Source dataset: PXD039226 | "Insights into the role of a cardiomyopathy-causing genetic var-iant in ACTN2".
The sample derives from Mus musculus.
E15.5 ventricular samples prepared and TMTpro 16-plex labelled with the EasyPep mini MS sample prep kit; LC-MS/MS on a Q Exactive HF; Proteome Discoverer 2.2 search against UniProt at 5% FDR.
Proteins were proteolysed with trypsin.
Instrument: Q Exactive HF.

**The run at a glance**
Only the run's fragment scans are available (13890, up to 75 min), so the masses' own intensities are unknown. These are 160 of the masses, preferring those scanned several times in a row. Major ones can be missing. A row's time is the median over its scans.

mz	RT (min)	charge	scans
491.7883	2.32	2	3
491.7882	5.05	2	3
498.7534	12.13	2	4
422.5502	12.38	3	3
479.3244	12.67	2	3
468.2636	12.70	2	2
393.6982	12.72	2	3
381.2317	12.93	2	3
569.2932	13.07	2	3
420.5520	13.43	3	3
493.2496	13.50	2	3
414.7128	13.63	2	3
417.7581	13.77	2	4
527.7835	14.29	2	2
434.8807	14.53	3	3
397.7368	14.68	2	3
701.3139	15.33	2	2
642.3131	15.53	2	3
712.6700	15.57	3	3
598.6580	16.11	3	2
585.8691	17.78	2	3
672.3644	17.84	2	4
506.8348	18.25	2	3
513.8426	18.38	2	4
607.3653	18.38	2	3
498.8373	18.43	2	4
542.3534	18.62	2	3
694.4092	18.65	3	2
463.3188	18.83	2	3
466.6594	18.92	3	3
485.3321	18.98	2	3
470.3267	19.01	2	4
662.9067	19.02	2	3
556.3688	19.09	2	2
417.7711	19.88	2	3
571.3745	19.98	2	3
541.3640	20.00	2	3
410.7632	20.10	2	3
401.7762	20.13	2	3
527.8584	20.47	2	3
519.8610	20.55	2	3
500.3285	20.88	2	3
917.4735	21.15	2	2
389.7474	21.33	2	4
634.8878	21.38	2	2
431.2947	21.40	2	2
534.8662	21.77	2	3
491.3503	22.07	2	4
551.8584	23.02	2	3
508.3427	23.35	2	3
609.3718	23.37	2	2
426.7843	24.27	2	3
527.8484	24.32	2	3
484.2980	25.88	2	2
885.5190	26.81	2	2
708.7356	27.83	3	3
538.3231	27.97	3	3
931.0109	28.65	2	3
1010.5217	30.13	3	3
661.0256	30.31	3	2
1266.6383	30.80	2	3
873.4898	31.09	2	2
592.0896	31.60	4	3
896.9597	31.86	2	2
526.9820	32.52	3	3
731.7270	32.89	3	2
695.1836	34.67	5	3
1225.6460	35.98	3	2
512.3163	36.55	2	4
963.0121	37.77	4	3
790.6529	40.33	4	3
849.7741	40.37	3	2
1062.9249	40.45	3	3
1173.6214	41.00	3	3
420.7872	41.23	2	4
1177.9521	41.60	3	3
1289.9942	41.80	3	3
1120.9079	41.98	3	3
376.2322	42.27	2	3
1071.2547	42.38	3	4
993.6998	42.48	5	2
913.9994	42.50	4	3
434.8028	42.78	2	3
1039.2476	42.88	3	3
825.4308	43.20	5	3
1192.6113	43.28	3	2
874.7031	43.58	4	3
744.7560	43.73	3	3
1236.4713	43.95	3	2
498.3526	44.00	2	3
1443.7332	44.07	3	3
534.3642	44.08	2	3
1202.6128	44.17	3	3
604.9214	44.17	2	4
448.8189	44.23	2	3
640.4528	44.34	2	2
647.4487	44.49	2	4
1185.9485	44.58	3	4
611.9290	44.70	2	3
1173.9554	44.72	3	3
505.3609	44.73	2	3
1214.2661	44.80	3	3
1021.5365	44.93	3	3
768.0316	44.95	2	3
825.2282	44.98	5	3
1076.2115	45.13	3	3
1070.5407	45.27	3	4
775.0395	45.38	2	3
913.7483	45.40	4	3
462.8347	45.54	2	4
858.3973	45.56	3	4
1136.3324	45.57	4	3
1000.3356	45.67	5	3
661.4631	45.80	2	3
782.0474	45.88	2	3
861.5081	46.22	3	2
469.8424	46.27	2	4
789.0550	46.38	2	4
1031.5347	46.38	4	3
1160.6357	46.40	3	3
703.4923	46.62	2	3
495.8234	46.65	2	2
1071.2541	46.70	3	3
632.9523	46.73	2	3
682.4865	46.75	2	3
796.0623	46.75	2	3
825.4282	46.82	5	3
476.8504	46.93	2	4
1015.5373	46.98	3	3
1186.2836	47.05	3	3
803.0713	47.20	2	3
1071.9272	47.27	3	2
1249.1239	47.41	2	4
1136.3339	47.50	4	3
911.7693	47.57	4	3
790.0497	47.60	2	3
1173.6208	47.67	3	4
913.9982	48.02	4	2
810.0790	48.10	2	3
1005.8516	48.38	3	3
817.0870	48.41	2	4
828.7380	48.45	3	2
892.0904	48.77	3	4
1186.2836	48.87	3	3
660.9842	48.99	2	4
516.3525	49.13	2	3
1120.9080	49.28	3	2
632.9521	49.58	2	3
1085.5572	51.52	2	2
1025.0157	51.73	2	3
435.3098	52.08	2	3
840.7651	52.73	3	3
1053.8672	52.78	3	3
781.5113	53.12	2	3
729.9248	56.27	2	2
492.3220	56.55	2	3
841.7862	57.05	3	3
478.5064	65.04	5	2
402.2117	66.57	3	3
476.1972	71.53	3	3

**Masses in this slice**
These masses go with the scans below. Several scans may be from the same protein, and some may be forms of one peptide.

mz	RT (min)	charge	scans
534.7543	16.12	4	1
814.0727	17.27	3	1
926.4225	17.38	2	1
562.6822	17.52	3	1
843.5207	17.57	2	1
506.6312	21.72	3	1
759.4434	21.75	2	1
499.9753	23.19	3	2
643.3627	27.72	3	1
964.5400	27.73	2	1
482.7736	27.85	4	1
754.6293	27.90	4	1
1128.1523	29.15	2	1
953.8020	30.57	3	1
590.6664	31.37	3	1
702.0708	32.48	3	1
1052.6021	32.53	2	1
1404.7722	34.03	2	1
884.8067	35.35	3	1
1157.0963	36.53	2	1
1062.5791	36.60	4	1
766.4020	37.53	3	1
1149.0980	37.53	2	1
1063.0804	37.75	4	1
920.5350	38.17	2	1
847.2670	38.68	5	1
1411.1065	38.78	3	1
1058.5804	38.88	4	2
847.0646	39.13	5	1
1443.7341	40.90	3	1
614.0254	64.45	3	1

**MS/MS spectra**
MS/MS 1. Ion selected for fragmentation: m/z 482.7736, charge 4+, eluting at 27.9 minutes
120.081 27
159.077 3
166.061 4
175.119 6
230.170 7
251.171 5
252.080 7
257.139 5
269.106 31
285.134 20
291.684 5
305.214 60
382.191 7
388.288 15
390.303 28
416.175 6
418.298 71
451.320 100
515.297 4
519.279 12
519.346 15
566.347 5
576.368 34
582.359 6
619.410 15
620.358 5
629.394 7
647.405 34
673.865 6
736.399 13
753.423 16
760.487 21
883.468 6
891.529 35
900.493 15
Assigned peaks: y1 at 451.320, b1 at 418.298, intact tag at 305.214, b6 at 891.529, b4 at 647.405, b3 at 576.368, internal-MH at 269.106, a1 at 390.303, imm(F) at 120.081, b5 at 760.487, internal-HF at 285.134, y4 at 753.423, y5 at 900.493, b2 at 519.346, a4 at 619.410, y4-NH3 at 736.399, y6 2+ at 519.279, internal-IMH at 382.191, b4-H2O at 629.394, internal-MHF at 416.175, y2 at 582.359, b10 2+ at 673.865, y5-NH3 at 883.468, internal-HF-CO at 257.139, y2 2+ at 291.684, internal-TG at 159.077
First choice: [TMTpro]-LTGAIMHFGNMK[TMTpro] (prob. 99%)
Source protein: Myosin-7 (Myh7, Q91Z83)

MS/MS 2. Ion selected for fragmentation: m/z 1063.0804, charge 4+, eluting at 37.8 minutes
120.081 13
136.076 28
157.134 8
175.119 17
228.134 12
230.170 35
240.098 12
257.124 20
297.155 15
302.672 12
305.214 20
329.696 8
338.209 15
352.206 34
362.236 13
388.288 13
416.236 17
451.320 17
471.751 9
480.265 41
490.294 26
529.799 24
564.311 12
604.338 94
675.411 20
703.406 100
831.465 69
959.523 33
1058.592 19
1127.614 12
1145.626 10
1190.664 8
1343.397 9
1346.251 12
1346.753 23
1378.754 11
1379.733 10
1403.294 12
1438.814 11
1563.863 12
Assigned peaks: b4 at 703.406, b3 at 604.338, b5 at 831.465, b6 at 959.523, imm(Y) at 136.076, b2 at 490.294, intact tag at 305.214, a4 at 675.411, internal-QQ at 257.124, b7 at 1058.592, y1 at 175.119, imm(F) at 120.081, b1 at 362.236, b8-H2O at 1127.614, internal-VQ at 228.134, b10 at 1379.733, b8 at 1145.626
First choice: [TMTpro]-GQNVQQVSYAIGALAK[TMTpro]SVYEK[TMTpro]MFNWM[Oxidation]VTR picked at isotope +2 (prob. 55%) or [TMTpro]-GQNVQQVSYAIGALAK[TMTpro]SVYEK[TMTpro]M[Oxidation]FNWMVTR picked at isotope +2 (prob. 30%)
Positional isomers that this scan does not fully resolve.
Source protein: Myosin-7 (Myh7, Q91Z83)

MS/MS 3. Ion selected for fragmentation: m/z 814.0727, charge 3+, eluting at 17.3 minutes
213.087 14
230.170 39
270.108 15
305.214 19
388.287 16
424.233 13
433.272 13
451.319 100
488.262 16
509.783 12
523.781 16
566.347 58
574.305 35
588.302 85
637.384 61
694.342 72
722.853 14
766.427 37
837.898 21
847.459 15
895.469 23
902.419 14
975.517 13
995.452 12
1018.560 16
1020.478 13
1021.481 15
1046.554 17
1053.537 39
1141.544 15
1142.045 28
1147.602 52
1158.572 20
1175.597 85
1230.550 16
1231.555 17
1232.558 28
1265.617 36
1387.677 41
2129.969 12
Assigned peaks: y1 at 451.319, b7 at 1175.597, b7 2+ at 588.302, b9 2+ at 694.342, y3 at 637.384, y2 at 566.347, a7 at 1147.602, b9 at 1387.677, y7 at 1053.537, y4 at 766.427, y9 at 1265.617, y5 at 895.469, b12 2+ at 837.898, b7-NH3 at 1158.572, intact tag at 305.214, b6 at 1046.554, b6 2+ at 523.781, a6 at 1018.560, b5 2+ at 488.262, b4 at 847.459, internal-PDG at 270.108, internal-PD at 213.087, b10 2+ at 722.853, b13 2+ at 902.419, b5 at 975.517, b4 2+ at 424.233, b1 at 433.272, b15 2+ at 995.452
First choice: [TMTpro]-QREEQAEPDGTEEADK[TMTpro] (prob. 99%)
Source protein: Myosin-7 (Myh7, Q91Z83)

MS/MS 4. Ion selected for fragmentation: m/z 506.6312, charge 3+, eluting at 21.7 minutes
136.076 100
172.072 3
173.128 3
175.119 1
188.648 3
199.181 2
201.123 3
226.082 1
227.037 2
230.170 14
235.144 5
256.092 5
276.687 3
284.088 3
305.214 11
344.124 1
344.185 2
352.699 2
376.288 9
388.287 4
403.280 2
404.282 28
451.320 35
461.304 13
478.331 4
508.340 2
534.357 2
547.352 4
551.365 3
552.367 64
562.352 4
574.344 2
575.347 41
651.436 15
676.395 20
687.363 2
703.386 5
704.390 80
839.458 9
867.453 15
Assigned peaks: imm(Y) at 136.076, b4 at 704.390, y2 at 552.367, b3 at 575.347, y1 at 451.320, b1 at 404.282, a4 at 676.395, b5 at 867.453, y3 at 651.436, b2 at 461.304, intact tag at 305.214, a5 at 839.458, a1 at 376.288, a3 at 547.352, internal-VT-CO at 173.128, internal-VT at 201.123, internal-GN at 172.072, y2 2+ at 276.687, y2-H2O at 534.357, b4-NH3 at 687.363
First choice: [TMTpro]-VGNEYVTK[TMTpro] (prob. 99%)
Source protein: Myosin-7 (Myh7, Q91Z83) (or a close relative)

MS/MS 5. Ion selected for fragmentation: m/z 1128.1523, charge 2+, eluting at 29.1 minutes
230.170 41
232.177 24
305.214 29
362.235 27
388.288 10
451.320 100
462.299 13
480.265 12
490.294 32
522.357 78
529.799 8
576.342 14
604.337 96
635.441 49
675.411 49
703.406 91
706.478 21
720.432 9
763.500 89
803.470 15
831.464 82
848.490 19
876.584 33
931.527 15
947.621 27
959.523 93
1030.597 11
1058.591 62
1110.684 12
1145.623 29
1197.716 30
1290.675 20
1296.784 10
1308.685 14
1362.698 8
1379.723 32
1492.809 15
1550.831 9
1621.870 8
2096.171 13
Assigned peaks: y1 at 451.320, b3 at 604.337, b6 at 959.523, b4 at 703.406, y5 at 763.500, b5 at 831.464, y2 at 522.357, b7 at 1058.591, a4 at 675.411, y3 at 635.441, y6 at 876.584, b2 at 490.294, b10 at 1379.723, y9 at 1197.716, b8 at 1145.623, intact tag at 305.214, y7 at 947.621, b1 at 362.235, y4 at 706.478, b9-H2O at 1290.675, b11 at 1492.809, a5 at 803.470, a6 at 931.527, a3 at 576.342, b9 at 1308.685, a2 at 462.299, y8 at 1110.684, a7 at 1030.597, y10 at 1296.784, b10-NH3 at 1362.698
First choice: [TMTpro]-GQNVQQVSYAIGALAK[TMTpro] (prob. 99%)
Source protein: Myosin-7 (Myh7, Q91Z83)

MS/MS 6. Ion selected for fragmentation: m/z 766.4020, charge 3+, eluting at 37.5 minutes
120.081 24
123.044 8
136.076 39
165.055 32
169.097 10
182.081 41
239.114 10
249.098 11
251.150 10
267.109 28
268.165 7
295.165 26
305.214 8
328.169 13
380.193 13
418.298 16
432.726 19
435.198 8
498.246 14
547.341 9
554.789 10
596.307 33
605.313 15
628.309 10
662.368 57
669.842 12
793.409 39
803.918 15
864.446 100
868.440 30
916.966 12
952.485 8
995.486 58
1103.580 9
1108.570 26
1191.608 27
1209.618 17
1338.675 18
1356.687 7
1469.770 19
Assigned peaks: b5 at 864.446, b6 at 995.486, b3 at 662.368, y1 at 182.081, imm(Y) at 136.076, b4 at 793.409, b12 2+ at 868.440, internal-HE at 267.109, b8-H2O at 1191.608, b7 at 1108.570, y2 at 295.165, imm(F) at 120.081, b10 at 1469.770, b9-H2O at 1338.675, b8 at 1209.618, b1 at 418.298, b11 2+ at 803.918, internal-LHE at 380.193, b13 2+ at 916.966, internal-HE-H2O at 249.098, internal-LH at 251.150, internal-HE-CO at 239.114, internal-PA at 169.097, b2 at 547.341, b14 2+ at 952.485, internal-HEPA at 435.198, intact tag at 305.214, b9 at 1356.687, internal-PAV at 268.165
First choice: [TMTpro]-IEDMAMLTFLHEPAVLY (prob. 99%)
Source protein: Myosin-7 (Myh7, Q91Z83) (or a close relative)

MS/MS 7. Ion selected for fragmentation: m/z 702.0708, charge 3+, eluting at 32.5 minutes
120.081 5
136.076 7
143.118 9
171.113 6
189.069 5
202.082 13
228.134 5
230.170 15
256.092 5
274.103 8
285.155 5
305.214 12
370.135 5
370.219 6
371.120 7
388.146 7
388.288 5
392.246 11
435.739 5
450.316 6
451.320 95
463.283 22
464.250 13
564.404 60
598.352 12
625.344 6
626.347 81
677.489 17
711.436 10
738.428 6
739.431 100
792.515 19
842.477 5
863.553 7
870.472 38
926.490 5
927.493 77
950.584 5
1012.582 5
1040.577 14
Assigned peaks: b4 at 739.431, y1 at 451.320, b3 at 626.347, b6 at 927.493, y2 at 564.404, b5 at 870.472, b2 at 463.283, y4 at 792.515, y3 at 677.489, b7 at 1040.577, internal-NS at 202.082, a3 at 598.352, intact tag at 305.214, b1 at 392.246, a4 at 711.436, internal-GL-CO at 143.118, internal-SAD at 274.103, internal-NSAD at 388.146, y5 at 863.553, imm(Y) at 136.076, internal-GL at 171.113, a7 at 1012.582, internal-MG at 189.069, internal-LN at 228.134, internal-SAD-H2O at 256.092, a5 at 842.477, internal-GLN at 285.155, y6 at 950.584
First choice: [TMTpro]-SAYLMGLNSADLLK[TMTpro] (prob. 99%)
Source protein: Myosin-7 (Myh7, Q91Z83) (or a close relative)

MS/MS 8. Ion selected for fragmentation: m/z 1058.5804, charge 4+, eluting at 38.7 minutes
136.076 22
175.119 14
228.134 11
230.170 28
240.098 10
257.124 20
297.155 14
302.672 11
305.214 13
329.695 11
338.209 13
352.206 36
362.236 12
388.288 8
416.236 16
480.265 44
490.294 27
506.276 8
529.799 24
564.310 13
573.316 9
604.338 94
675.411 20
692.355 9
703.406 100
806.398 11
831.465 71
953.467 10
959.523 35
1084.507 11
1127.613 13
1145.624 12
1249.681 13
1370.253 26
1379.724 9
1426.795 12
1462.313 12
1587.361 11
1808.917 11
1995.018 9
Against scan 5, the neutral mass is about 1976.00 Da heavier. Shared peaks include scan 5's b1, b2, b3, b4, b5, b6, b8 and b10.
Assigned peaks: b4 at 703.406, b3 at 604.338, b5 at 831.465, b6 at 959.523, b2 at 490.294, y18 2+ at 1370.253, imm(Y) at 136.076, internal-QQ at 257.124, a4 at 675.411, y1 at 175.119, y15 2+ at 1249.681, intact tag at 305.214, b8-H2O at 1127.613, b8 at 1145.624, y20 2+ at 1462.313, b1 at 362.236, y19 2+ at 1426.795, y8 at 1084.507, y22 2+ at 1587.361, y6 at 806.398, y11 at 1808.917, internal-VQ at 228.134, y7 at 953.467, y13 at 1995.018, b10 at 1379.724, y5 at 692.355, y4 at 506.276
First choice: [TMTpro]-GQNVQQVSYAIGALAK[TMTpro]SVYEK[TMTpro]MFNWMVTR (prob. 99%)
Source protein: Myosin-7 (Myh7, Q91Z83)

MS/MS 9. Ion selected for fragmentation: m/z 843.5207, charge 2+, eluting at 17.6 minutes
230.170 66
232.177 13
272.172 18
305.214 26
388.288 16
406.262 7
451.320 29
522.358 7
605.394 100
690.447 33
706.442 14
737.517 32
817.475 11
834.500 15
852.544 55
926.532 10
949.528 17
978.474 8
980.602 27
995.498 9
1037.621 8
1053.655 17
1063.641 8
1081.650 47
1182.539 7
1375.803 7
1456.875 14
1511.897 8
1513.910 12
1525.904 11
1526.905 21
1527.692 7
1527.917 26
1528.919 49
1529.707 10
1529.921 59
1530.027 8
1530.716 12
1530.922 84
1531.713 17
Assigned peaks: y3 at 605.394, b2 at 852.544, b4 at 1081.650, b1 at 737.517, y1 at 451.320, b3 at 980.602, intact tag at 305.214, a4 at 1053.655, y6 at 949.528, y5 at 834.500, y4 at 706.442, y5-NH3 at 817.475, b4-H2O at 1063.641
First choice: [TMTpro]-K[TMTpro]DQTPGK[TMTpro] (prob. 99%)
Source protein: Myosin-7 (Myh7, Q91Z83)

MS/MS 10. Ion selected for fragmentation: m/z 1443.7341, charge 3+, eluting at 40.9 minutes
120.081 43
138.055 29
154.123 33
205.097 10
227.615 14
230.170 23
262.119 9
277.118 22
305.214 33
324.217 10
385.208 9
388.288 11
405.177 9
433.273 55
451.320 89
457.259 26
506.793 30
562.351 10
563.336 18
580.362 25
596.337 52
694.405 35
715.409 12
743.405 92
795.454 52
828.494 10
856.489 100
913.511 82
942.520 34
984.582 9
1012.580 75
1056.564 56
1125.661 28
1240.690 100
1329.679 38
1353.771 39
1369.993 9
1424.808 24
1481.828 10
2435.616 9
Assigned peaks: b4 at 856.489, b8 at 1240.690, b3 at 743.405, y1 at 451.320, b5 at 913.511, b6 at 1012.580, y6 at 1056.564, b1 at 433.273, b2 at 596.337, y4 at 795.454, imm(F) at 120.081, b9 at 1353.771, y8 at 1329.679, y3 at 694.405, y5 at 942.520, intact tag at 305.214, b7 at 1125.661, y2 at 580.362, b10 at 1424.808, internal-FE at 277.118, y2-NH3 at 563.336, a3 at 715.409, y2-H2O at 562.351, a4 at 828.494, internal-GF at 205.097, b11 at 1481.828, a6 at 984.582, internal-FN at 262.119, internal-FEQ at 405.177, internal-GVLD at 385.208
First choice: [TMTpro]-QYFIGVLDIAGFEIFDFNSFEQLC[Carbamidomethyl]INFTNEK[TMTpro] picked at isotope +2 (prob. 85%) or [TMTpro]-QYFIGVLDIAGFEIFDFN[Deamidated]SFEQLC[Carbamidomethyl]INFTNEK[TMTpro] picked at isotope +1 (prob. 10%)
A deamidated peptide is hard to tell from a heavier isotope of the unmodified one.
Source protein: Myosin-7 (Myh7, Q91Z83) (or a close relative)

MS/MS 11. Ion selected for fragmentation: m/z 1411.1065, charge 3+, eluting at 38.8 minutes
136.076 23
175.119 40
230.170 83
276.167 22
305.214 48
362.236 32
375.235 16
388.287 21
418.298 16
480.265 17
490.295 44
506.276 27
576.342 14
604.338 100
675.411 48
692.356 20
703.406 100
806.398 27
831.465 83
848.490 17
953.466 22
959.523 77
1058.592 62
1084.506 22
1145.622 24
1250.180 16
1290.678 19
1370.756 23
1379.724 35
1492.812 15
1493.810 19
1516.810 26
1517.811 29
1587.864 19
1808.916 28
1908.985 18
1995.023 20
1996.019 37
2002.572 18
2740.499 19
The same neutral mass as scan 8, at another charge and at about the same time. Recurring here: that scan's y1, y4, y5, y6, y7, y8, y11 and y13.
Assigned peaks: b3 at 604.338, b4 at 703.406, b5 at 831.465, b6 at 959.523, b7 at 1058.592, a4 at 675.411, intact tag at 305.214, b2 at 490.295, y1 at 175.119, y13 isotope at 1996.019, b10 at 1379.724, b1 at 362.236, y9 isotope at 1517.811, y11 at 1808.916, y4 at 506.276, y6 at 806.398, y9 at 1516.810, b8 at 1145.622, imm(Y) at 136.076, y7 at 953.466, y2 at 276.167, y8 at 1084.506, y13 at 1995.023, y5 at 692.356, b11 isotope at 1493.810, b9-H2O at 1290.678, y3 at 375.235, b11 at 1492.812, a3 at 576.342
First choice: [TMTpro]-GQNVQQVSYAIGALAK[TMTpro]SVYEK[TMTpro]MFNWMVTR (prob. 99%)
Source protein: Myosin-7 (Myh7, Q91Z83)

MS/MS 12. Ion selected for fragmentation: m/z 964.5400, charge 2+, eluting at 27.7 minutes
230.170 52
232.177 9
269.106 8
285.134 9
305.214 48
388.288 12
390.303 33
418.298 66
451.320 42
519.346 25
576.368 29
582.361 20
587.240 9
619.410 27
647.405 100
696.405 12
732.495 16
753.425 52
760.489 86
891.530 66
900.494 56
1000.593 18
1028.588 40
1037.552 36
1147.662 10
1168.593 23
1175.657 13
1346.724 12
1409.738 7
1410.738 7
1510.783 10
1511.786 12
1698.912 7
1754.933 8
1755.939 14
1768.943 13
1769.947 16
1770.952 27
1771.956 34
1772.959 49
Same neutral mass as scan 1, in a different charge state and at about the same time. The peaks in common include that scan's b3, b4, b5, b6, y1, y2, y4 and y5.
Assigned peaks: b4 at 647.405, b5 at 760.489, b6 at 891.530, b1 at 418.298, y5 at 900.494, y4 at 753.425, intact tag at 305.214, y1 at 451.320, b7 at 1028.588, y6 at 1037.552, a1 at 390.303, b3 at 576.368, a4 at 619.410, b2 at 519.346, y7 at 1168.593, y2 at 582.361, a7 at 1000.593, a5 at 732.495, b8 at 1175.657, y3 at 696.405, y11 isotope at 1511.786, b10 at 1346.724, y11 at 1510.783, a8 at 1147.662, internal-HF at 285.134, internal-MH at 269.106, y10 isotope at 1410.738, y10 at 1409.738
First choice: [TMTpro]-LTGAIMHFGNMK[TMTpro] (prob. 99%)
Source protein: Myosin-7 (Myh7, Q91Z83)

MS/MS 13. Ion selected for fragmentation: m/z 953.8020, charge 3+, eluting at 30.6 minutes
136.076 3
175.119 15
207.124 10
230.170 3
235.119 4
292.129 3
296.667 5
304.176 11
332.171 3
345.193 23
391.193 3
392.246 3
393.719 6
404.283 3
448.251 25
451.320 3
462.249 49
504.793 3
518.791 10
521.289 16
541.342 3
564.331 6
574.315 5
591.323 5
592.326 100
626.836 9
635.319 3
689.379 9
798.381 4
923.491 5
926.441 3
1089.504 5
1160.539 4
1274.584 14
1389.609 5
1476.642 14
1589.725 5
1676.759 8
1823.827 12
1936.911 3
Assigned peaks: b3 at 592.326, b6 2+ at 462.249, b2 at 521.289, y1 at 175.119, y12 at 1476.642, y10 at 1274.584, y15 at 1823.827, b7 2+ at 518.791, internal-PH-CO at 207.124, b9-H2O 2+ at 626.836, b4 at 689.379, y14 at 1676.759, a3 at 564.331, b6 at 923.491, y8 at 1089.504, b3-H2O at 574.315, y13 at 1589.725, y11 at 1389.609, y9 at 1160.539, y6 at 798.381, internal-PH at 235.119, y7 at 926.441, y16 at 1936.911, internal-PPH at 332.171, b1 at 392.246, y5 at 635.319, internal-YQ at 292.129, y3 at 391.193, imm(Y) at 136.076
First choice: [TMTpro]-SEAPPHIFSISDNAYQYMLTDR (prob. 99%)
Source protein: Myosin-7 (Myh7, Q91Z83) (or a close relative)

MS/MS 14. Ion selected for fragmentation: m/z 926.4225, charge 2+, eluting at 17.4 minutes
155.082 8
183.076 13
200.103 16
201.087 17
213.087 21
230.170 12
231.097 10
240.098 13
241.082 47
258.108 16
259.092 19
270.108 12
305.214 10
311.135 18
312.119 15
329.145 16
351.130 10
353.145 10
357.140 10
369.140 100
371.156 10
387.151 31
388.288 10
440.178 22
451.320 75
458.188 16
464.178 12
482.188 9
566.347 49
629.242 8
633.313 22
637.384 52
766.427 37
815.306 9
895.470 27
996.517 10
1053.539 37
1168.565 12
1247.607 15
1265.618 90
Against scan 3, this peptide measures about 588.37 Da lighter. The peaks in common include that scan's y1, y2, y3, y4, y5, y7 and y9. Shifted by that mass: that scan's b4 to 259.092 (b2 here), b5 to 387.151 (b3 here), b6 to 458.188 (b4 here).
Assigned peaks: b3-H2O at 369.140, y9 at 1265.618, y1 at 451.320, y3 at 637.384, y2 at 566.347, b2-H2O at 241.082, y7 at 1053.539, y4 at 766.427, b3 at 387.151, y5 at 895.470, y9 2+ at 633.313, b4-H2O at 440.178, internal-PD at 213.087, b2 at 259.092, internal-EQA-H2O at 311.135, internal-AE at 201.087, internal-QA at 200.103, internal-EQ at 258.108, b4 at 458.188, internal-EQA at 329.145, y9-H2O at 1247.607, internal-AE-H2O at 183.076, internal-EQ-H2O at 240.098, internal-PDG at 270.108, y8 at 1168.565, intact tag at 305.214, y6 at 996.517, a2 at 231.097, internal-PDGT at 371.156, internal-PDGTEE at 629.242
First choice: EEQAEPDGTEEADK[TMTpro] (prob. 99%)
Source protein: Myosin-7 (Myh7, Q91Z83)

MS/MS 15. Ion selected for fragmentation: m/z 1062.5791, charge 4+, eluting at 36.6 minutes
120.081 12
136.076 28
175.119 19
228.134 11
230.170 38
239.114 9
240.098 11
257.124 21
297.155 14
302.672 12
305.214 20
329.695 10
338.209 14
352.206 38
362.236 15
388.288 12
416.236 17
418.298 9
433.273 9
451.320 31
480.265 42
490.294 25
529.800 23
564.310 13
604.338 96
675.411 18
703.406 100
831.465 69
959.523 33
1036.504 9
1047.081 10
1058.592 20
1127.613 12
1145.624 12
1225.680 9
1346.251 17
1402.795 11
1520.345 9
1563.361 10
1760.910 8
Against scan 11, this peptide measures about 15.99 Da heavier. Shared peaks include that scan's b2, b3, b4, b5, b6, b7, b8 and y1.
Assigned peaks: b4 at 703.406, b3 at 604.338, b5 at 831.465, b6 at 959.523, imm(Y) at 136.076, b2 at 490.294, internal-QQ at 257.124, b7 at 1058.592, intact tag at 305.214, y1 at 175.119, a4 at 675.411, b1 at 362.236, imm(F) at 120.081, b8-H2O at 1127.613, b8 at 1145.624, internal-VQ at 228.134, y8-CH4SO at 1036.504, y11-CH4SO at 1760.910
First choice: [TMTpro]-GQNVQQVSYAIGALAK[TMTpro]SVYEK[TMTpro]MFNWM[Oxidation]VTR (prob. 55%) or [TMTpro]-GQNVQQVSYAIGALAK[TMTpro]SVYEK[TMTpro]M[Oxidation]FNWMVTR (prob. 35%)
Positional isomers that this scan does not fully resolve.
Source protein: Myosin-7 (Myh7, Q91Z83)

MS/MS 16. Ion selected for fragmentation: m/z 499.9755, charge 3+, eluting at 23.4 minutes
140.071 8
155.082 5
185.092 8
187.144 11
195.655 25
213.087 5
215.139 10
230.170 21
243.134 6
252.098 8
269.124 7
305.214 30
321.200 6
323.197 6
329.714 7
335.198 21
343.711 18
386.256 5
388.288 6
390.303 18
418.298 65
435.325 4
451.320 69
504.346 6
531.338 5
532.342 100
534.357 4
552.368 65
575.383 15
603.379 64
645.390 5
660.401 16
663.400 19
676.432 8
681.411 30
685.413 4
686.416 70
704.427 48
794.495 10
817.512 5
Assigned peaks: b2 at 532.342, b4-H2O at 686.416, y1 at 451.320, y2 at 552.368, b1 at 418.298, b3 at 603.379, b4 at 704.427, y3 at 681.411, intact tag at 305.214, y3-H2O at 663.400, a1 at 390.303, a3 at 575.383, internal-TL-CO at 187.144, y4 at 794.495, internal-TL at 215.139, a4 at 676.432, internal-LE at 243.134, a2 at 504.346, b5 at 817.512, y2-H2O at 534.357
First choice: [TMTpro]-INATLETK[TMTpro] (prob. 99%)
Source protein: Myosin-7 (Myh7, Q91Z83) (or a close relative)

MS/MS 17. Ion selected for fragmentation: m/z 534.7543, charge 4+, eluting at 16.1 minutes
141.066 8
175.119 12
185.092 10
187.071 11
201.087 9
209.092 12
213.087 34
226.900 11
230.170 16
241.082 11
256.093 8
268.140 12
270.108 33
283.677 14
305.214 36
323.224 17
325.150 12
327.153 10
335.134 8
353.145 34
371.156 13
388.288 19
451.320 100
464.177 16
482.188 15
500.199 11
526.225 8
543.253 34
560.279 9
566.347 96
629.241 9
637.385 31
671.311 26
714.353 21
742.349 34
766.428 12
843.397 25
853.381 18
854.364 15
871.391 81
Against scan 3, this peptide measures about 304.21 Da lighter. The peaks in common include that scan's y1, y2, y3 and y4. Shifted by that mass: scan 3's b4 to 543.253, b5 to 671.311, b6 to 742.349, b7 to 871.391.
Assigned peaks: y1 at 451.320, y2 at 566.347, b7 at 871.391, intact tag at 305.214, internal-PD at 213.087, b4 at 543.253, b6 at 742.349, internal-PDG at 270.108, y3 at 637.385, b5 at 671.311, a7 at 843.397, a6 at 714.353, b7-H2O at 853.381, b7-NH3 at 854.364, y2 2+ at 283.677, internal-PDGT at 371.156, y4 at 766.428, b2-NH3 at 268.140, internal-PDGTE at 500.199, internal-AD at 187.071, internal-PD-CO at 185.092, b5-H2O 2+ at 327.153, internal-PDGTEE at 629.241, internal-AE at 201.087, b4-NH3 at 526.225
First choice: QREEQAEPDGTEEADK[TMTpro] (prob. 99%)
Source protein: Myosin-7 (Myh7, Q91Z83)

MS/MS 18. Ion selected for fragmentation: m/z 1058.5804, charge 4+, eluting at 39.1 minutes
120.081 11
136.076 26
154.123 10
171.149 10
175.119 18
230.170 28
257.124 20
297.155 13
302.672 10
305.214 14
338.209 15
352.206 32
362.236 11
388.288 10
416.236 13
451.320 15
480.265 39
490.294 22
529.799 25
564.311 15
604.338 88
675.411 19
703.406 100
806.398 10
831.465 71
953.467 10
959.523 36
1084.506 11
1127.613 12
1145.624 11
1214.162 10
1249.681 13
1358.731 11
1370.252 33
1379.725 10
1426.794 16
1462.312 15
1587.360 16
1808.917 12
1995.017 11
The same precursor as scan 8 and at about the same time. Recurring here: that scan's y8, y11, y13, y15 2+, y18 2+, y19 2+, y20 2+ and y22 2+.
Assigned peaks: b4 at 703.406, b3 at 604.338, b5 at 831.465, b6 at 959.523, y18 2+ at 1370.252, imm(Y) at 136.076, b2 at 490.294, internal-QQ at 257.124, a4 at 675.411, y1 at 175.119, y19 2+ at 1426.794, y22 2+ at 1587.360, y20 2+ at 1462.312, intact tag at 305.214, y15 2+ at 1249.681, y11 at 1808.917, b8-H2O at 1127.613, y8 at 1084.506, y13 at 1995.017, b1 at 362.236, imm(F) at 120.081, b8 at 1145.624, b10 at 1379.725, y14 2+ at 1214.162, y6 at 806.398, y7 at 953.467
First choice: [TMTpro]-GQNVQQVSYAIGALAK[TMTpro]SVYEK[TMTpro]MFNWMVTR (prob. 99%)
Source protein: Myosin-7 (Myh7, Q91Z83)

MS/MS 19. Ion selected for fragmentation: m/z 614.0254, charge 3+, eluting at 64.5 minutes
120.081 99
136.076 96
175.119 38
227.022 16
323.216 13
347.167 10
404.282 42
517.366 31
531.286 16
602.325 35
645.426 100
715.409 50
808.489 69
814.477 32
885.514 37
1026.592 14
Assigned peaks: b3 at 645.426, imm(F) at 120.081, imm(Y) at 136.076, b4 at 808.489, y7 at 715.409, b1 at 404.282, y1 at 175.119, y9 at 885.514, y6 at 602.325, y8 at 814.477, b2 at 517.366, y5 at 531.286, b6 at 1026.592, y3 at 347.167
First choice: [TMTpro]-VIQYFAVIAAIGDR (prob. 99%)
Source protein: Myosin-7 (Myh7, Q91Z83)

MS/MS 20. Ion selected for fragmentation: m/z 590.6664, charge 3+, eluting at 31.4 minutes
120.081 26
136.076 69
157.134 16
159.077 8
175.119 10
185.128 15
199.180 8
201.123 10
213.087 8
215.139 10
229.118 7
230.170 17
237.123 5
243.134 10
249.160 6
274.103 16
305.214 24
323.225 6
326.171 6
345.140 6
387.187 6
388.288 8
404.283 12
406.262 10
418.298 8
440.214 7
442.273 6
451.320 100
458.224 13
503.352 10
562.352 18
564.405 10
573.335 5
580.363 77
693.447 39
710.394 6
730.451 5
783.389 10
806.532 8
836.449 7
Assigned peaks: y1 at 451.320, y2 at 580.363, imm(Y) at 136.076, y3 at 693.447, intact tag at 305.214, y2-H2O at 562.352, internal-SAD at 274.103, a2 at 157.134, b2 at 185.128, b5 at 458.224, internal-DI-CO at 201.123, internal-IE-CO at 215.139, internal-IE at 243.134, b8-H2O at 783.389, internal-AS at 159.077, y4 at 806.532, b5-H2O at 440.214, internal-DI at 229.118, internal-SADI at 387.187, internal-ASAD at 345.140
First choice: LASADIETYLLEK[TMTpro] (prob. 99%)
Source protein: Myosin-7 (Myh7, Q91Z83) (or a close relative)

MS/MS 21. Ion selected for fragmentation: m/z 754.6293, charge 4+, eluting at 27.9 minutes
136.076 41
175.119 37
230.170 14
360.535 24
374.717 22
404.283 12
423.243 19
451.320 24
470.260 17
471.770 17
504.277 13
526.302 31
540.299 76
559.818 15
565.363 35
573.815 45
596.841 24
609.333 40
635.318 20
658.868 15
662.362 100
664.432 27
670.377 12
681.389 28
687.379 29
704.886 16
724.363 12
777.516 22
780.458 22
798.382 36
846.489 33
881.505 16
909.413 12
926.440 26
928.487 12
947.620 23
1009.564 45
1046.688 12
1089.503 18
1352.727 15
Against scan 13, the neutral mass is about 156.10 Da heavier. The peaks in common include that scan's y1, y5, y6, y7 and y8. Moved by the same mass, divided by the ion's charge: scan 13's b6 2+ to 540.299 (b7 2+ here), b7 2+ to 596.841 (b8 2+ here).
Assigned peaks: b7 2+ at 540.299, imm(Y) at 136.076, y1 at 175.119, y6 at 798.382, y7 at 926.440, b8 2+ at 596.841, b7 3+ at 360.535, b4 2+ at 374.717, y5 at 635.318, b5 2+ at 423.243, y8 at 1089.503, b6 2+ at 471.770, b10-H2O 2+ at 704.886, y4 at 504.277, b9 2+ at 670.377, y7-NH3 at 909.413, b14 2+ at 928.487
First choice: [TMTpro]-RSEAPPHIFSISDNAYQYMLTDR (prob. 99%)
Source protein: Myosin-7 (Myh7, Q91Z83) (or a close relative)

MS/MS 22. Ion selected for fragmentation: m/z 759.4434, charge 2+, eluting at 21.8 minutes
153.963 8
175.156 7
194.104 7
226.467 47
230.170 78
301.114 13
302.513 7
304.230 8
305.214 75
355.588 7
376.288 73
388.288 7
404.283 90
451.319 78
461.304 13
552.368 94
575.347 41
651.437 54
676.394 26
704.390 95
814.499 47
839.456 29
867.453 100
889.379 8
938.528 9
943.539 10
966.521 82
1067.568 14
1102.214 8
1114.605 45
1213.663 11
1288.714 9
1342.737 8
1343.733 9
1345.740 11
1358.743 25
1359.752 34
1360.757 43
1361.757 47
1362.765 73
Same neutral mass as scan 4, at another charge and at about the same time. Recurring here: scan 4's b1, b2, b3, b4, b5, y1, y2 and y3.
Assigned peaks: b5 at 867.453, b4 at 704.390, y2 at 552.368, b1 at 404.283, b6 at 966.521, y1 at 451.319, intact tag at 305.214, a1 at 376.288, y3 at 651.437, y4 at 814.499, y7 at 1114.605, b3 at 575.347, a5 at 839.456, a4 at 676.394, b7 at 1067.568, internal-GNE at 301.114, b2 at 461.304, y5 at 943.539, a6 at 938.528
First choice: [TMTpro]-VGNEYVTK[TMTpro] (prob. 99%)
Source protein: Myosin-7 (Myh7, Q91Z83) (or a close relative)

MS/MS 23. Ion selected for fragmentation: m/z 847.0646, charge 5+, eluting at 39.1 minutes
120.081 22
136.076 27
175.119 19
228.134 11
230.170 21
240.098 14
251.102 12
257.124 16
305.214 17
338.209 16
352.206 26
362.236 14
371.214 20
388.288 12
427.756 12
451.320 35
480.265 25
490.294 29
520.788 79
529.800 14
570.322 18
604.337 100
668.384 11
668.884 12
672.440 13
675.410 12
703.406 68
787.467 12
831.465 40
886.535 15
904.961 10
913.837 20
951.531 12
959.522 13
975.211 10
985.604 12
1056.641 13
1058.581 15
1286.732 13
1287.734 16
The same neutral mass as scan 8, at another charge and at about the same time. Recurring here: that scan's b1, b2, b3, b4, b5, b6 and y1.
Assigned peaks: b3 at 604.337, b4 at 703.406, b5 at 831.465, b2 at 490.294, imm(Y) at 136.076, imm(F) at 120.081, y18 3+ at 913.837, y1 at 175.119, intact tag at 305.214, internal-QQ at 257.124, parent 4+ at 1058.581, b1 at 362.236, b6 at 959.522, y19 3+ at 951.531, a4 at 675.410, internal-SY at 251.102, internal-VQ at 228.134, y20 3+ at 975.211, y11 2+ at 904.961
First choice: [TMTpro]-GQNVQQVSYAIGALAK[TMTpro]SVYEK[TMTpro]MFNWMVTR (prob. 90%)
Source protein: Myosin-7 (Myh7, Q91Z83)

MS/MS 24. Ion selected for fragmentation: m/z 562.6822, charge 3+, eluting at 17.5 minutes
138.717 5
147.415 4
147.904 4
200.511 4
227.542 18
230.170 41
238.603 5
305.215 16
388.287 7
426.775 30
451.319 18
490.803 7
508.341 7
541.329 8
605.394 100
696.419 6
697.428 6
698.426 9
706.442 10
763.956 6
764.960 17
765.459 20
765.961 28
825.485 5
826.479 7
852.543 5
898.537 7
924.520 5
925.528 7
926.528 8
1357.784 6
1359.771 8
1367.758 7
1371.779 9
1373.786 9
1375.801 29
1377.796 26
Same neutral mass as scan 9, at another charge and at about the same time. Shared peaks include scan 9's b2, y1, y3 and y4.
Assigned peaks: y3 at 605.394, b2 2+ at 426.775, y1 at 451.319, intact tag at 305.215, y4 at 706.442, b4 2+ at 541.329, b3 2+ at 490.803, y2 at 508.341, b2 at 852.543
First choice: [TMTpro]-K[TMTpro]DQTPGK[TMTpro] (prob. 99%)
Source protein: Myosin-7 (Myh7, Q91Z83)

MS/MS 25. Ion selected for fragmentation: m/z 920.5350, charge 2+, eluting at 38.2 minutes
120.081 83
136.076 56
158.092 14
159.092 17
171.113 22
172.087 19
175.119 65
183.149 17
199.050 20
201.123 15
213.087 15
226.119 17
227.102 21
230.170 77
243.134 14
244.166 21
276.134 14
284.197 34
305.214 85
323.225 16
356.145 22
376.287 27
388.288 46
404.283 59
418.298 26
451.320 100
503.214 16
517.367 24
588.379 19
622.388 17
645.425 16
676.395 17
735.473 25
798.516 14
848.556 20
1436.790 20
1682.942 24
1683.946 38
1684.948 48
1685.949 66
The same neutral mass as scan 19, at another charge, but 26 min earlier. The peaks in common include that scan's b1, b2, b3 and y1.
Assigned peaks: intact tag at 305.214, imm(F) at 120.081, y1 at 175.119, b1 at 404.283, imm(Y) at 136.076, internal-AVI at 284.197, a1 at 376.287, b2 at 517.367, y13 at 1436.790, b3 at 645.425, y1-NH3 at 158.092
First choice: [TMTpro]-VIQYFAVIAAIGDR (prob. 90%)
Source protein: Myosin-7 (Myh7, Q91Z83)

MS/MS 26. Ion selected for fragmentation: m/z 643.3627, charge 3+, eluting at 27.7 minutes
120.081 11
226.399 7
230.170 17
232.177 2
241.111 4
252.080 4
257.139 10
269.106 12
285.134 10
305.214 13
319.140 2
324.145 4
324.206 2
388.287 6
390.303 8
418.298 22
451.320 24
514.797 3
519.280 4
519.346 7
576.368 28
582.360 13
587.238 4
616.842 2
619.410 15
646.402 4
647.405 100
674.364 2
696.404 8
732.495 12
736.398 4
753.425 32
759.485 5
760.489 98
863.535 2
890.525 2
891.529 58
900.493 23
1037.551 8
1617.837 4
The same neutral mass as scan 12, in a different charge state and at about the same time. Recurring here: that scan's b5, b6, y1, y2, y3, y4, y5 and y6.
Assigned peaks: b4 at 647.405, b5 at 760.489, b6 at 891.529, y4 at 753.425, b3 at 576.368, y1 at 451.320, y5 at 900.493, b1 at 418.298, a4 at 619.410, y2 at 582.360, intact tag at 305.214, a5 at 732.495, internal-MH at 269.106, imm(F) at 120.081, internal-HF at 285.134, internal-HF-CO at 257.139, y6 at 1037.551, y3 at 696.404, a1 at 390.303, b2 at 519.346, y4-NH3 at 736.398, internal-MH-CO at 241.111, y6 2+ at 519.280, b7 2+ at 514.797, a6 at 863.535, b9 2+ at 616.842, internal-FGN at 319.140
First choice: [TMTpro]-LTGAIMHFGNMK[TMTpro] (prob. 99%)
Source protein: Myosin-7 (Myh7, Q91Z83)

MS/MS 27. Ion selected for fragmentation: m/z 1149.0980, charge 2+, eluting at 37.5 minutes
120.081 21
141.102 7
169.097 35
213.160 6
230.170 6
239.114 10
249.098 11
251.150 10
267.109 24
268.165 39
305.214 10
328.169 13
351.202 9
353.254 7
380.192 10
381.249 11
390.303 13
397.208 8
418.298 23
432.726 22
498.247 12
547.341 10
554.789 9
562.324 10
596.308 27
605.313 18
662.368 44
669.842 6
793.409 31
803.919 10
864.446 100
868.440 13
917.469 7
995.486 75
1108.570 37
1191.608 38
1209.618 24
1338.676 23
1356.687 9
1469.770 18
The same neutral mass as scan 6, at another charge and at about the same time. Recurring here: that scan's b5, b6, b7, b8, b9, b10, b11 2+ and b12 2+.
Assigned peaks: b5 at 864.446, b6 at 995.486, b3 at 662.368, internal-PAV at 268.165, b8-H2O at 1191.608, b7 at 1108.570, internal-PA at 169.097, b4 at 793.409, internal-HE at 267.109, b8 at 1209.618, b9-H2O at 1338.676, b1 at 418.298, imm(F) at 120.081, b10 at 1469.770, b12 2+ at 868.440, a1 at 390.303, internal-HE-H2O at 249.098, internal-PAVL at 381.249, b2 at 547.341, internal-LHE at 380.192, intact tag at 305.214, y5 at 562.324, internal-HE-CO at 239.114, internal-LH at 251.150, b11 2+ at 803.919, b9 at 1356.687, internal-EPAV at 397.208, internal-PA-CO at 141.102, internal-VL at 213.160
First choice: [TMTpro]-IEDMAMLTFLHEPAVLY (prob. 99%)
Source protein: Myosin-7 (Myh7, Q91Z83) (or a close relative)

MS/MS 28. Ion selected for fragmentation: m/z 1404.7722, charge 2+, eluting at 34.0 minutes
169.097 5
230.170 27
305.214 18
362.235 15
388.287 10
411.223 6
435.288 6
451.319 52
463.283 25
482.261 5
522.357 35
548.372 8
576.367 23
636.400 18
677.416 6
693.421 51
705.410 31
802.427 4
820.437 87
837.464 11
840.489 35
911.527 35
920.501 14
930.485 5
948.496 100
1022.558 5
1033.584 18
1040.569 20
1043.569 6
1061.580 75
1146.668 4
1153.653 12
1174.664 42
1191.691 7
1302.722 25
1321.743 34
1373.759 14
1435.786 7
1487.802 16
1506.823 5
Assigned peaks: b6 at 948.496, b5 at 820.437, b7 at 1061.580, y1 at 451.319, y4 at 693.421, b8 at 1174.664, y5 at 840.489, y2 at 522.357, y6 at 911.527, y10 at 1321.743, b4 at 705.410, b9 at 1302.722, b2 at 463.283, b3 at 576.367, y7 at 1040.569, y3 at 636.400, a7 at 1033.584, intact tag at 305.214, b11 at 1487.802, b1 at 362.235, a6 at 920.501, b10 at 1373.759, y8 at 1153.653, a3 at 548.372, y11 at 1435.786, internal-PALE at 411.223, b7-H2O at 1043.569, a2 at 435.288, a4 at 677.416, b6-H2O at 930.485, internal-PALEA at 482.261, y12 at 1506.823, y7-H2O at 1022.558, internal-PA at 169.097, b5-H2O at 802.427, a8 at 1146.668
First choice: [TMTpro]-GTLEDQIIQANPALEAFGNAK[TMTpro] (prob. 99%)
Source protein: Myosin-7 (Myh7, Q91Z83) (or a close relative)

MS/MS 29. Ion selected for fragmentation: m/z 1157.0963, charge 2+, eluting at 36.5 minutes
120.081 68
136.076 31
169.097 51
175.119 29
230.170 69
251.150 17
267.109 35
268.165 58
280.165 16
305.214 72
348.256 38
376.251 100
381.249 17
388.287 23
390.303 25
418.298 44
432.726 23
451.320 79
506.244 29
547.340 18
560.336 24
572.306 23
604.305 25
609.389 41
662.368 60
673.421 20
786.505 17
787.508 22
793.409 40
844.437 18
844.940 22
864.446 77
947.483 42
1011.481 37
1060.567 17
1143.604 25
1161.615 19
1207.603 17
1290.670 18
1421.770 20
Compared with scan 6, this peptide measures about 15.99 Da heavier. Shared peaks include scan 6's b1, b2, b3, b4 and b5. Moved by the same mass: scan 6's b6 to 1011.481.
Assigned peaks: b5 at 864.446, intact tag at 305.214, imm(F) at 120.081, b3 at 662.368, internal-PAV at 268.165, b1 at 418.298, b6-CH4SO at 947.483, b4 at 793.409, b6 at 1011.481, imm(Y) at 136.076, a1 at 390.303, b10-CH4SO at 1421.770, b8-CH4SO at 1161.615, b2 at 547.340, internal-PAVL at 381.249, b7-CH4SO at 1060.567, b8-H2O at 1207.603
First choice: [TMTpro]-IEDMAM[Oxidation]LTFLHEPAVLY (prob. 65%)
Source protein: Myosin-7 (Myh7, Q91Z83) (or a close relative), if the peptide is right

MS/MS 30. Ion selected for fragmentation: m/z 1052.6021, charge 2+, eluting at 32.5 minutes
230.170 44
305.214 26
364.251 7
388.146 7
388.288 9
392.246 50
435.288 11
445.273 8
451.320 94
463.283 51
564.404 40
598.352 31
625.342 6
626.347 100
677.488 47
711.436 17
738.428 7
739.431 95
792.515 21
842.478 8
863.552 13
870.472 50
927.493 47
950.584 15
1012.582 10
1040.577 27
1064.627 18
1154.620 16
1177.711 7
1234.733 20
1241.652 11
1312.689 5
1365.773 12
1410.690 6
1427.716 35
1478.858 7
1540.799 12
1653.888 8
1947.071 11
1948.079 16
Same neutral mass as scan 7, in a different charge state and at about the same time. Shared peaks include scan 7's b6, b7, y1, y2, y3, y4, y5 and y6.
Assigned peaks: b3 at 626.347, b4 at 739.431, y1 at 451.320, b2 at 463.283, b1 at 392.246, b5 at 870.472, b6 at 927.493, y3 at 677.488, y2 at 564.404, b11 at 1427.716, a3 at 598.352, b7 at 1040.577, intact tag at 305.214, y4 at 792.515, y9 at 1234.733, y7 at 1064.627, a4 at 711.436, b8 at 1154.620, y6 at 950.584, y5 at 863.552, y10 at 1365.773, b12 at 1540.799, a2 at 435.288, b9 at 1241.652, a7 at 1012.582, a5 at 842.478, b13 at 1653.888, b2-H2O at 445.273, a1 at 364.251, y11 at 1478.858, y8 at 1177.711, internal-NSAD at 388.146, b11-NH3 at 1410.690, b10 at 1312.689
First choice: [TMTpro]-SAYLMGLNSADLLK[TMTpro] (prob. 99%)
Source protein: Myosin-7 (Myh7, Q91Z83) (or a close relative)

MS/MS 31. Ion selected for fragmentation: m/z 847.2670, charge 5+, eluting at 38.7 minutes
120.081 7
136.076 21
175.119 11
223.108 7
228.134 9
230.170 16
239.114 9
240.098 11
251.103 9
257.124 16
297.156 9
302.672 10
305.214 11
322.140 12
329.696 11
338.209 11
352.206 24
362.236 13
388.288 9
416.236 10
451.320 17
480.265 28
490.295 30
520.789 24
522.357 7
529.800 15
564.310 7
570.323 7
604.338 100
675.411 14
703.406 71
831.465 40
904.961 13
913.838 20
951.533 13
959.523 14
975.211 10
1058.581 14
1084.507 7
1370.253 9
Assigned peaks: b3 at 604.338, b4 at 703.406, b5 at 831.465, b2 at 490.295, imm(Y) at 136.076, y18 3+ at 913.838, internal-QQ at 257.124, parent 4+ at 1058.581, b6 at 959.523, a4 at 675.411, b1 at 362.236, y19 3+ at 951.533, y11 2+ at 904.961, internal-SYA at 322.140, intact tag at 305.214, y1 at 175.119, y20 3+ at 975.211, y18 2+ at 1370.253, internal-SY at 251.103, internal-VQ at 228.134, imm(F) at 120.081, internal-SY-CO at 223.108, y8 at 1084.507
First choice: [TMTpro]-GQNVQQVSYAIGALAK[TMTpro]SVYEK[TMTpro]MFNWMVTR picked at isotope +1 (prob. 90%)
Source protein: Myosin-7 (Myh7, Q91Z83)

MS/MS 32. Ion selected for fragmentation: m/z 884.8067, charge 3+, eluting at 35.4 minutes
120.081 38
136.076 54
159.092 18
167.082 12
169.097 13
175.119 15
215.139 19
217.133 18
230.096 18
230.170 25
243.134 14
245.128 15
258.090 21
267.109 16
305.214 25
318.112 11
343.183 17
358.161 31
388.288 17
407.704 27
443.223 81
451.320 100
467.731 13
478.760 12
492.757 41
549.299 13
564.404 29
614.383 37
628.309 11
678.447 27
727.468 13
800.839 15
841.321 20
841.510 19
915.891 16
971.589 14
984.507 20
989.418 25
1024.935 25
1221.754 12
Assigned peaks: y1 at 451.320, imm(Y) at 136.076, imm(F) at 120.081, b3 at 358.161, y2 at 564.404, y3 at 678.447, intact tag at 305.214, y4 at 841.510, a2 at 215.139, b2 at 243.134, y8 at 1221.754, internal-DMA at 318.112
First choice: IEDMAMLTFLHEPAVLYNLK[TMTpro] (prob. 90%)
Source protein: Myosin-7 (Myh7, Q91Z83) (or a close relative)

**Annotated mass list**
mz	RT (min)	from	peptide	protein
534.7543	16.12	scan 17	QREEQAEPDGTEEADK[TMTpro]	Myh7
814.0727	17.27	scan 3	[TMTpro]-QREEQAEPDGTEEADK[TMTpro]	Myh7
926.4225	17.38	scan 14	EEQAEPDGTEEADK[TMTpro]	Myh7
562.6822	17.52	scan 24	[TMTpro]-K[TMTpro]DQTPGK[TMTpro]	Myh7
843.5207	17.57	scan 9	[TMTpro]-K[TMTpro]DQTPGK[TMTpro]	Myh7
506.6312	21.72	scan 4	[TMTpro]-VGNEYVTK[TMTpro]	Myh7 (or a close relative)
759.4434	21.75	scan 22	[TMTpro]-VGNEYVTK[TMTpro]	Myh7 (or a close relative)
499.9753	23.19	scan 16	[TMTpro]-INATLETK[TMTpro]	Myh7 (or a close relative)
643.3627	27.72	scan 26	[TMTpro]-LTGAIMHFGNMK[TMTpro]	Myh7
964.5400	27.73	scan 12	[TMTpro]-LTGAIMHFGNMK[TMTpro]	Myh7
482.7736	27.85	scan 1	[TMTpro]-LTGAIMHFGNMK[TMTpro]	Myh7
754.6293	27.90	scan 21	[TMTpro]-RSEAPPHIFSISDNAYQYMLTDR	Myh7 (or a close relative)
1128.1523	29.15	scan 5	[TMTpro]-GQNVQQVSYAIGALAK[TMTpro]	Myh7
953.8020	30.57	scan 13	[TMTpro]-SEAPPHIFSISDNAYQYMLTDR	Myh7 (or a close relative)
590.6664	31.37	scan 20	LASADIETYLLEK[TMTpro]	Myh7 (or a close relative)
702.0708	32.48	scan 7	[TMTpro]-SAYLMGLNSADLLK[TMTpro]	Myh7 (or a close relative)
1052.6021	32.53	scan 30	[TMTpro]-SAYLMGLNSADLLK[TMTpro]	Myh7 (or a close relative)
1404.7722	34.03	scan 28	[TMTpro]-GTLEDQIIQANPALEAFGNAK[TMTpro]	Myh7 (or a close relative)
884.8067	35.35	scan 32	IEDMAMLTFLHEPAVLYNLK[TMTpro]	Myh7 (or a close relative)
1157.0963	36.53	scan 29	[TMTpro]-IEDMAM[Oxidation]LTFLHEPAVLY (uncertain)	Myh7 (or a close relative), if the peptide is right
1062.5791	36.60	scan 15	[TMTpro]-GQNVQQVSYAIGALAK[TMTpro]SVYEK[TMTpro]MFNWM[Oxidation]VTR (site uncertain)	Myh7
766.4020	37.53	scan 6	[TMTpro]-IEDMAMLTFLHEPAVLY	Myh7 (or a close relative)
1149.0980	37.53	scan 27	[TMTpro]-IEDMAMLTFLHEPAVLY	Myh7 (or a close relative)
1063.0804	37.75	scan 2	[TMTpro]-GQNVQQVSYAIGALAK[TMTpro]SVYEK[TMTpro]MFNWM[Oxidation]VTR picked at isotope +2 (site uncertain)	Myh7
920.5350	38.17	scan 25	[TMTpro]-VIQYFAVIAAIGDR	Myh7
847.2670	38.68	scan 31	[TMTpro]-GQNVQQVSYAIGALAK[TMTpro]SVYEK[TMTpro]MFNWMVTR picked at isotope +1	Myh7
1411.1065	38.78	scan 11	[TMTpro]-GQNVQQVSYAIGALAK[TMTpro]SVYEK[TMTpro]MFNWMVTR	Myh7
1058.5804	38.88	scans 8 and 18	[TMTpro]-GQNVQQVSYAIGALAK[TMTpro]SVYEK[TMTpro]MFNWMVTR	Myh7
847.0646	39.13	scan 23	[TMTpro]-GQNVQQVSYAIGALAK[TMTpro]SVYEK[TMTpro]MFNWMVTR	Myh7
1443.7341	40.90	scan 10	[TMTpro]-QYFIGVLDIAGFEIFDFNSFEQLC[Carbamidomethyl]INFTNEK[TMTpro] picked at isotope +2	Myh7 (or a close relative)
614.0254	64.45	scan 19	[TMTpro]-VIQYFAVIAAIGDR	Myh7

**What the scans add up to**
- Scans 1, 2, 3, 4, 5, 6, 7, 8, 9, 10, 11, 12, 13, 14, 15, 16, 17, 18, 19, 20, 21, 22, 23, 24, 25, 26, 27, 28, 30, 31 and 32: 17 peptides of Myosin-7 (Myh7, Q91Z83). These scans cover residues 87-106, 147-169, 191-204, 207-234, 258-270, 352-363, 368-397, 406-450 and 454-484 of its 1935 residues. 10 of the peptides could also come from a close relative. Scan 29 may belong here too.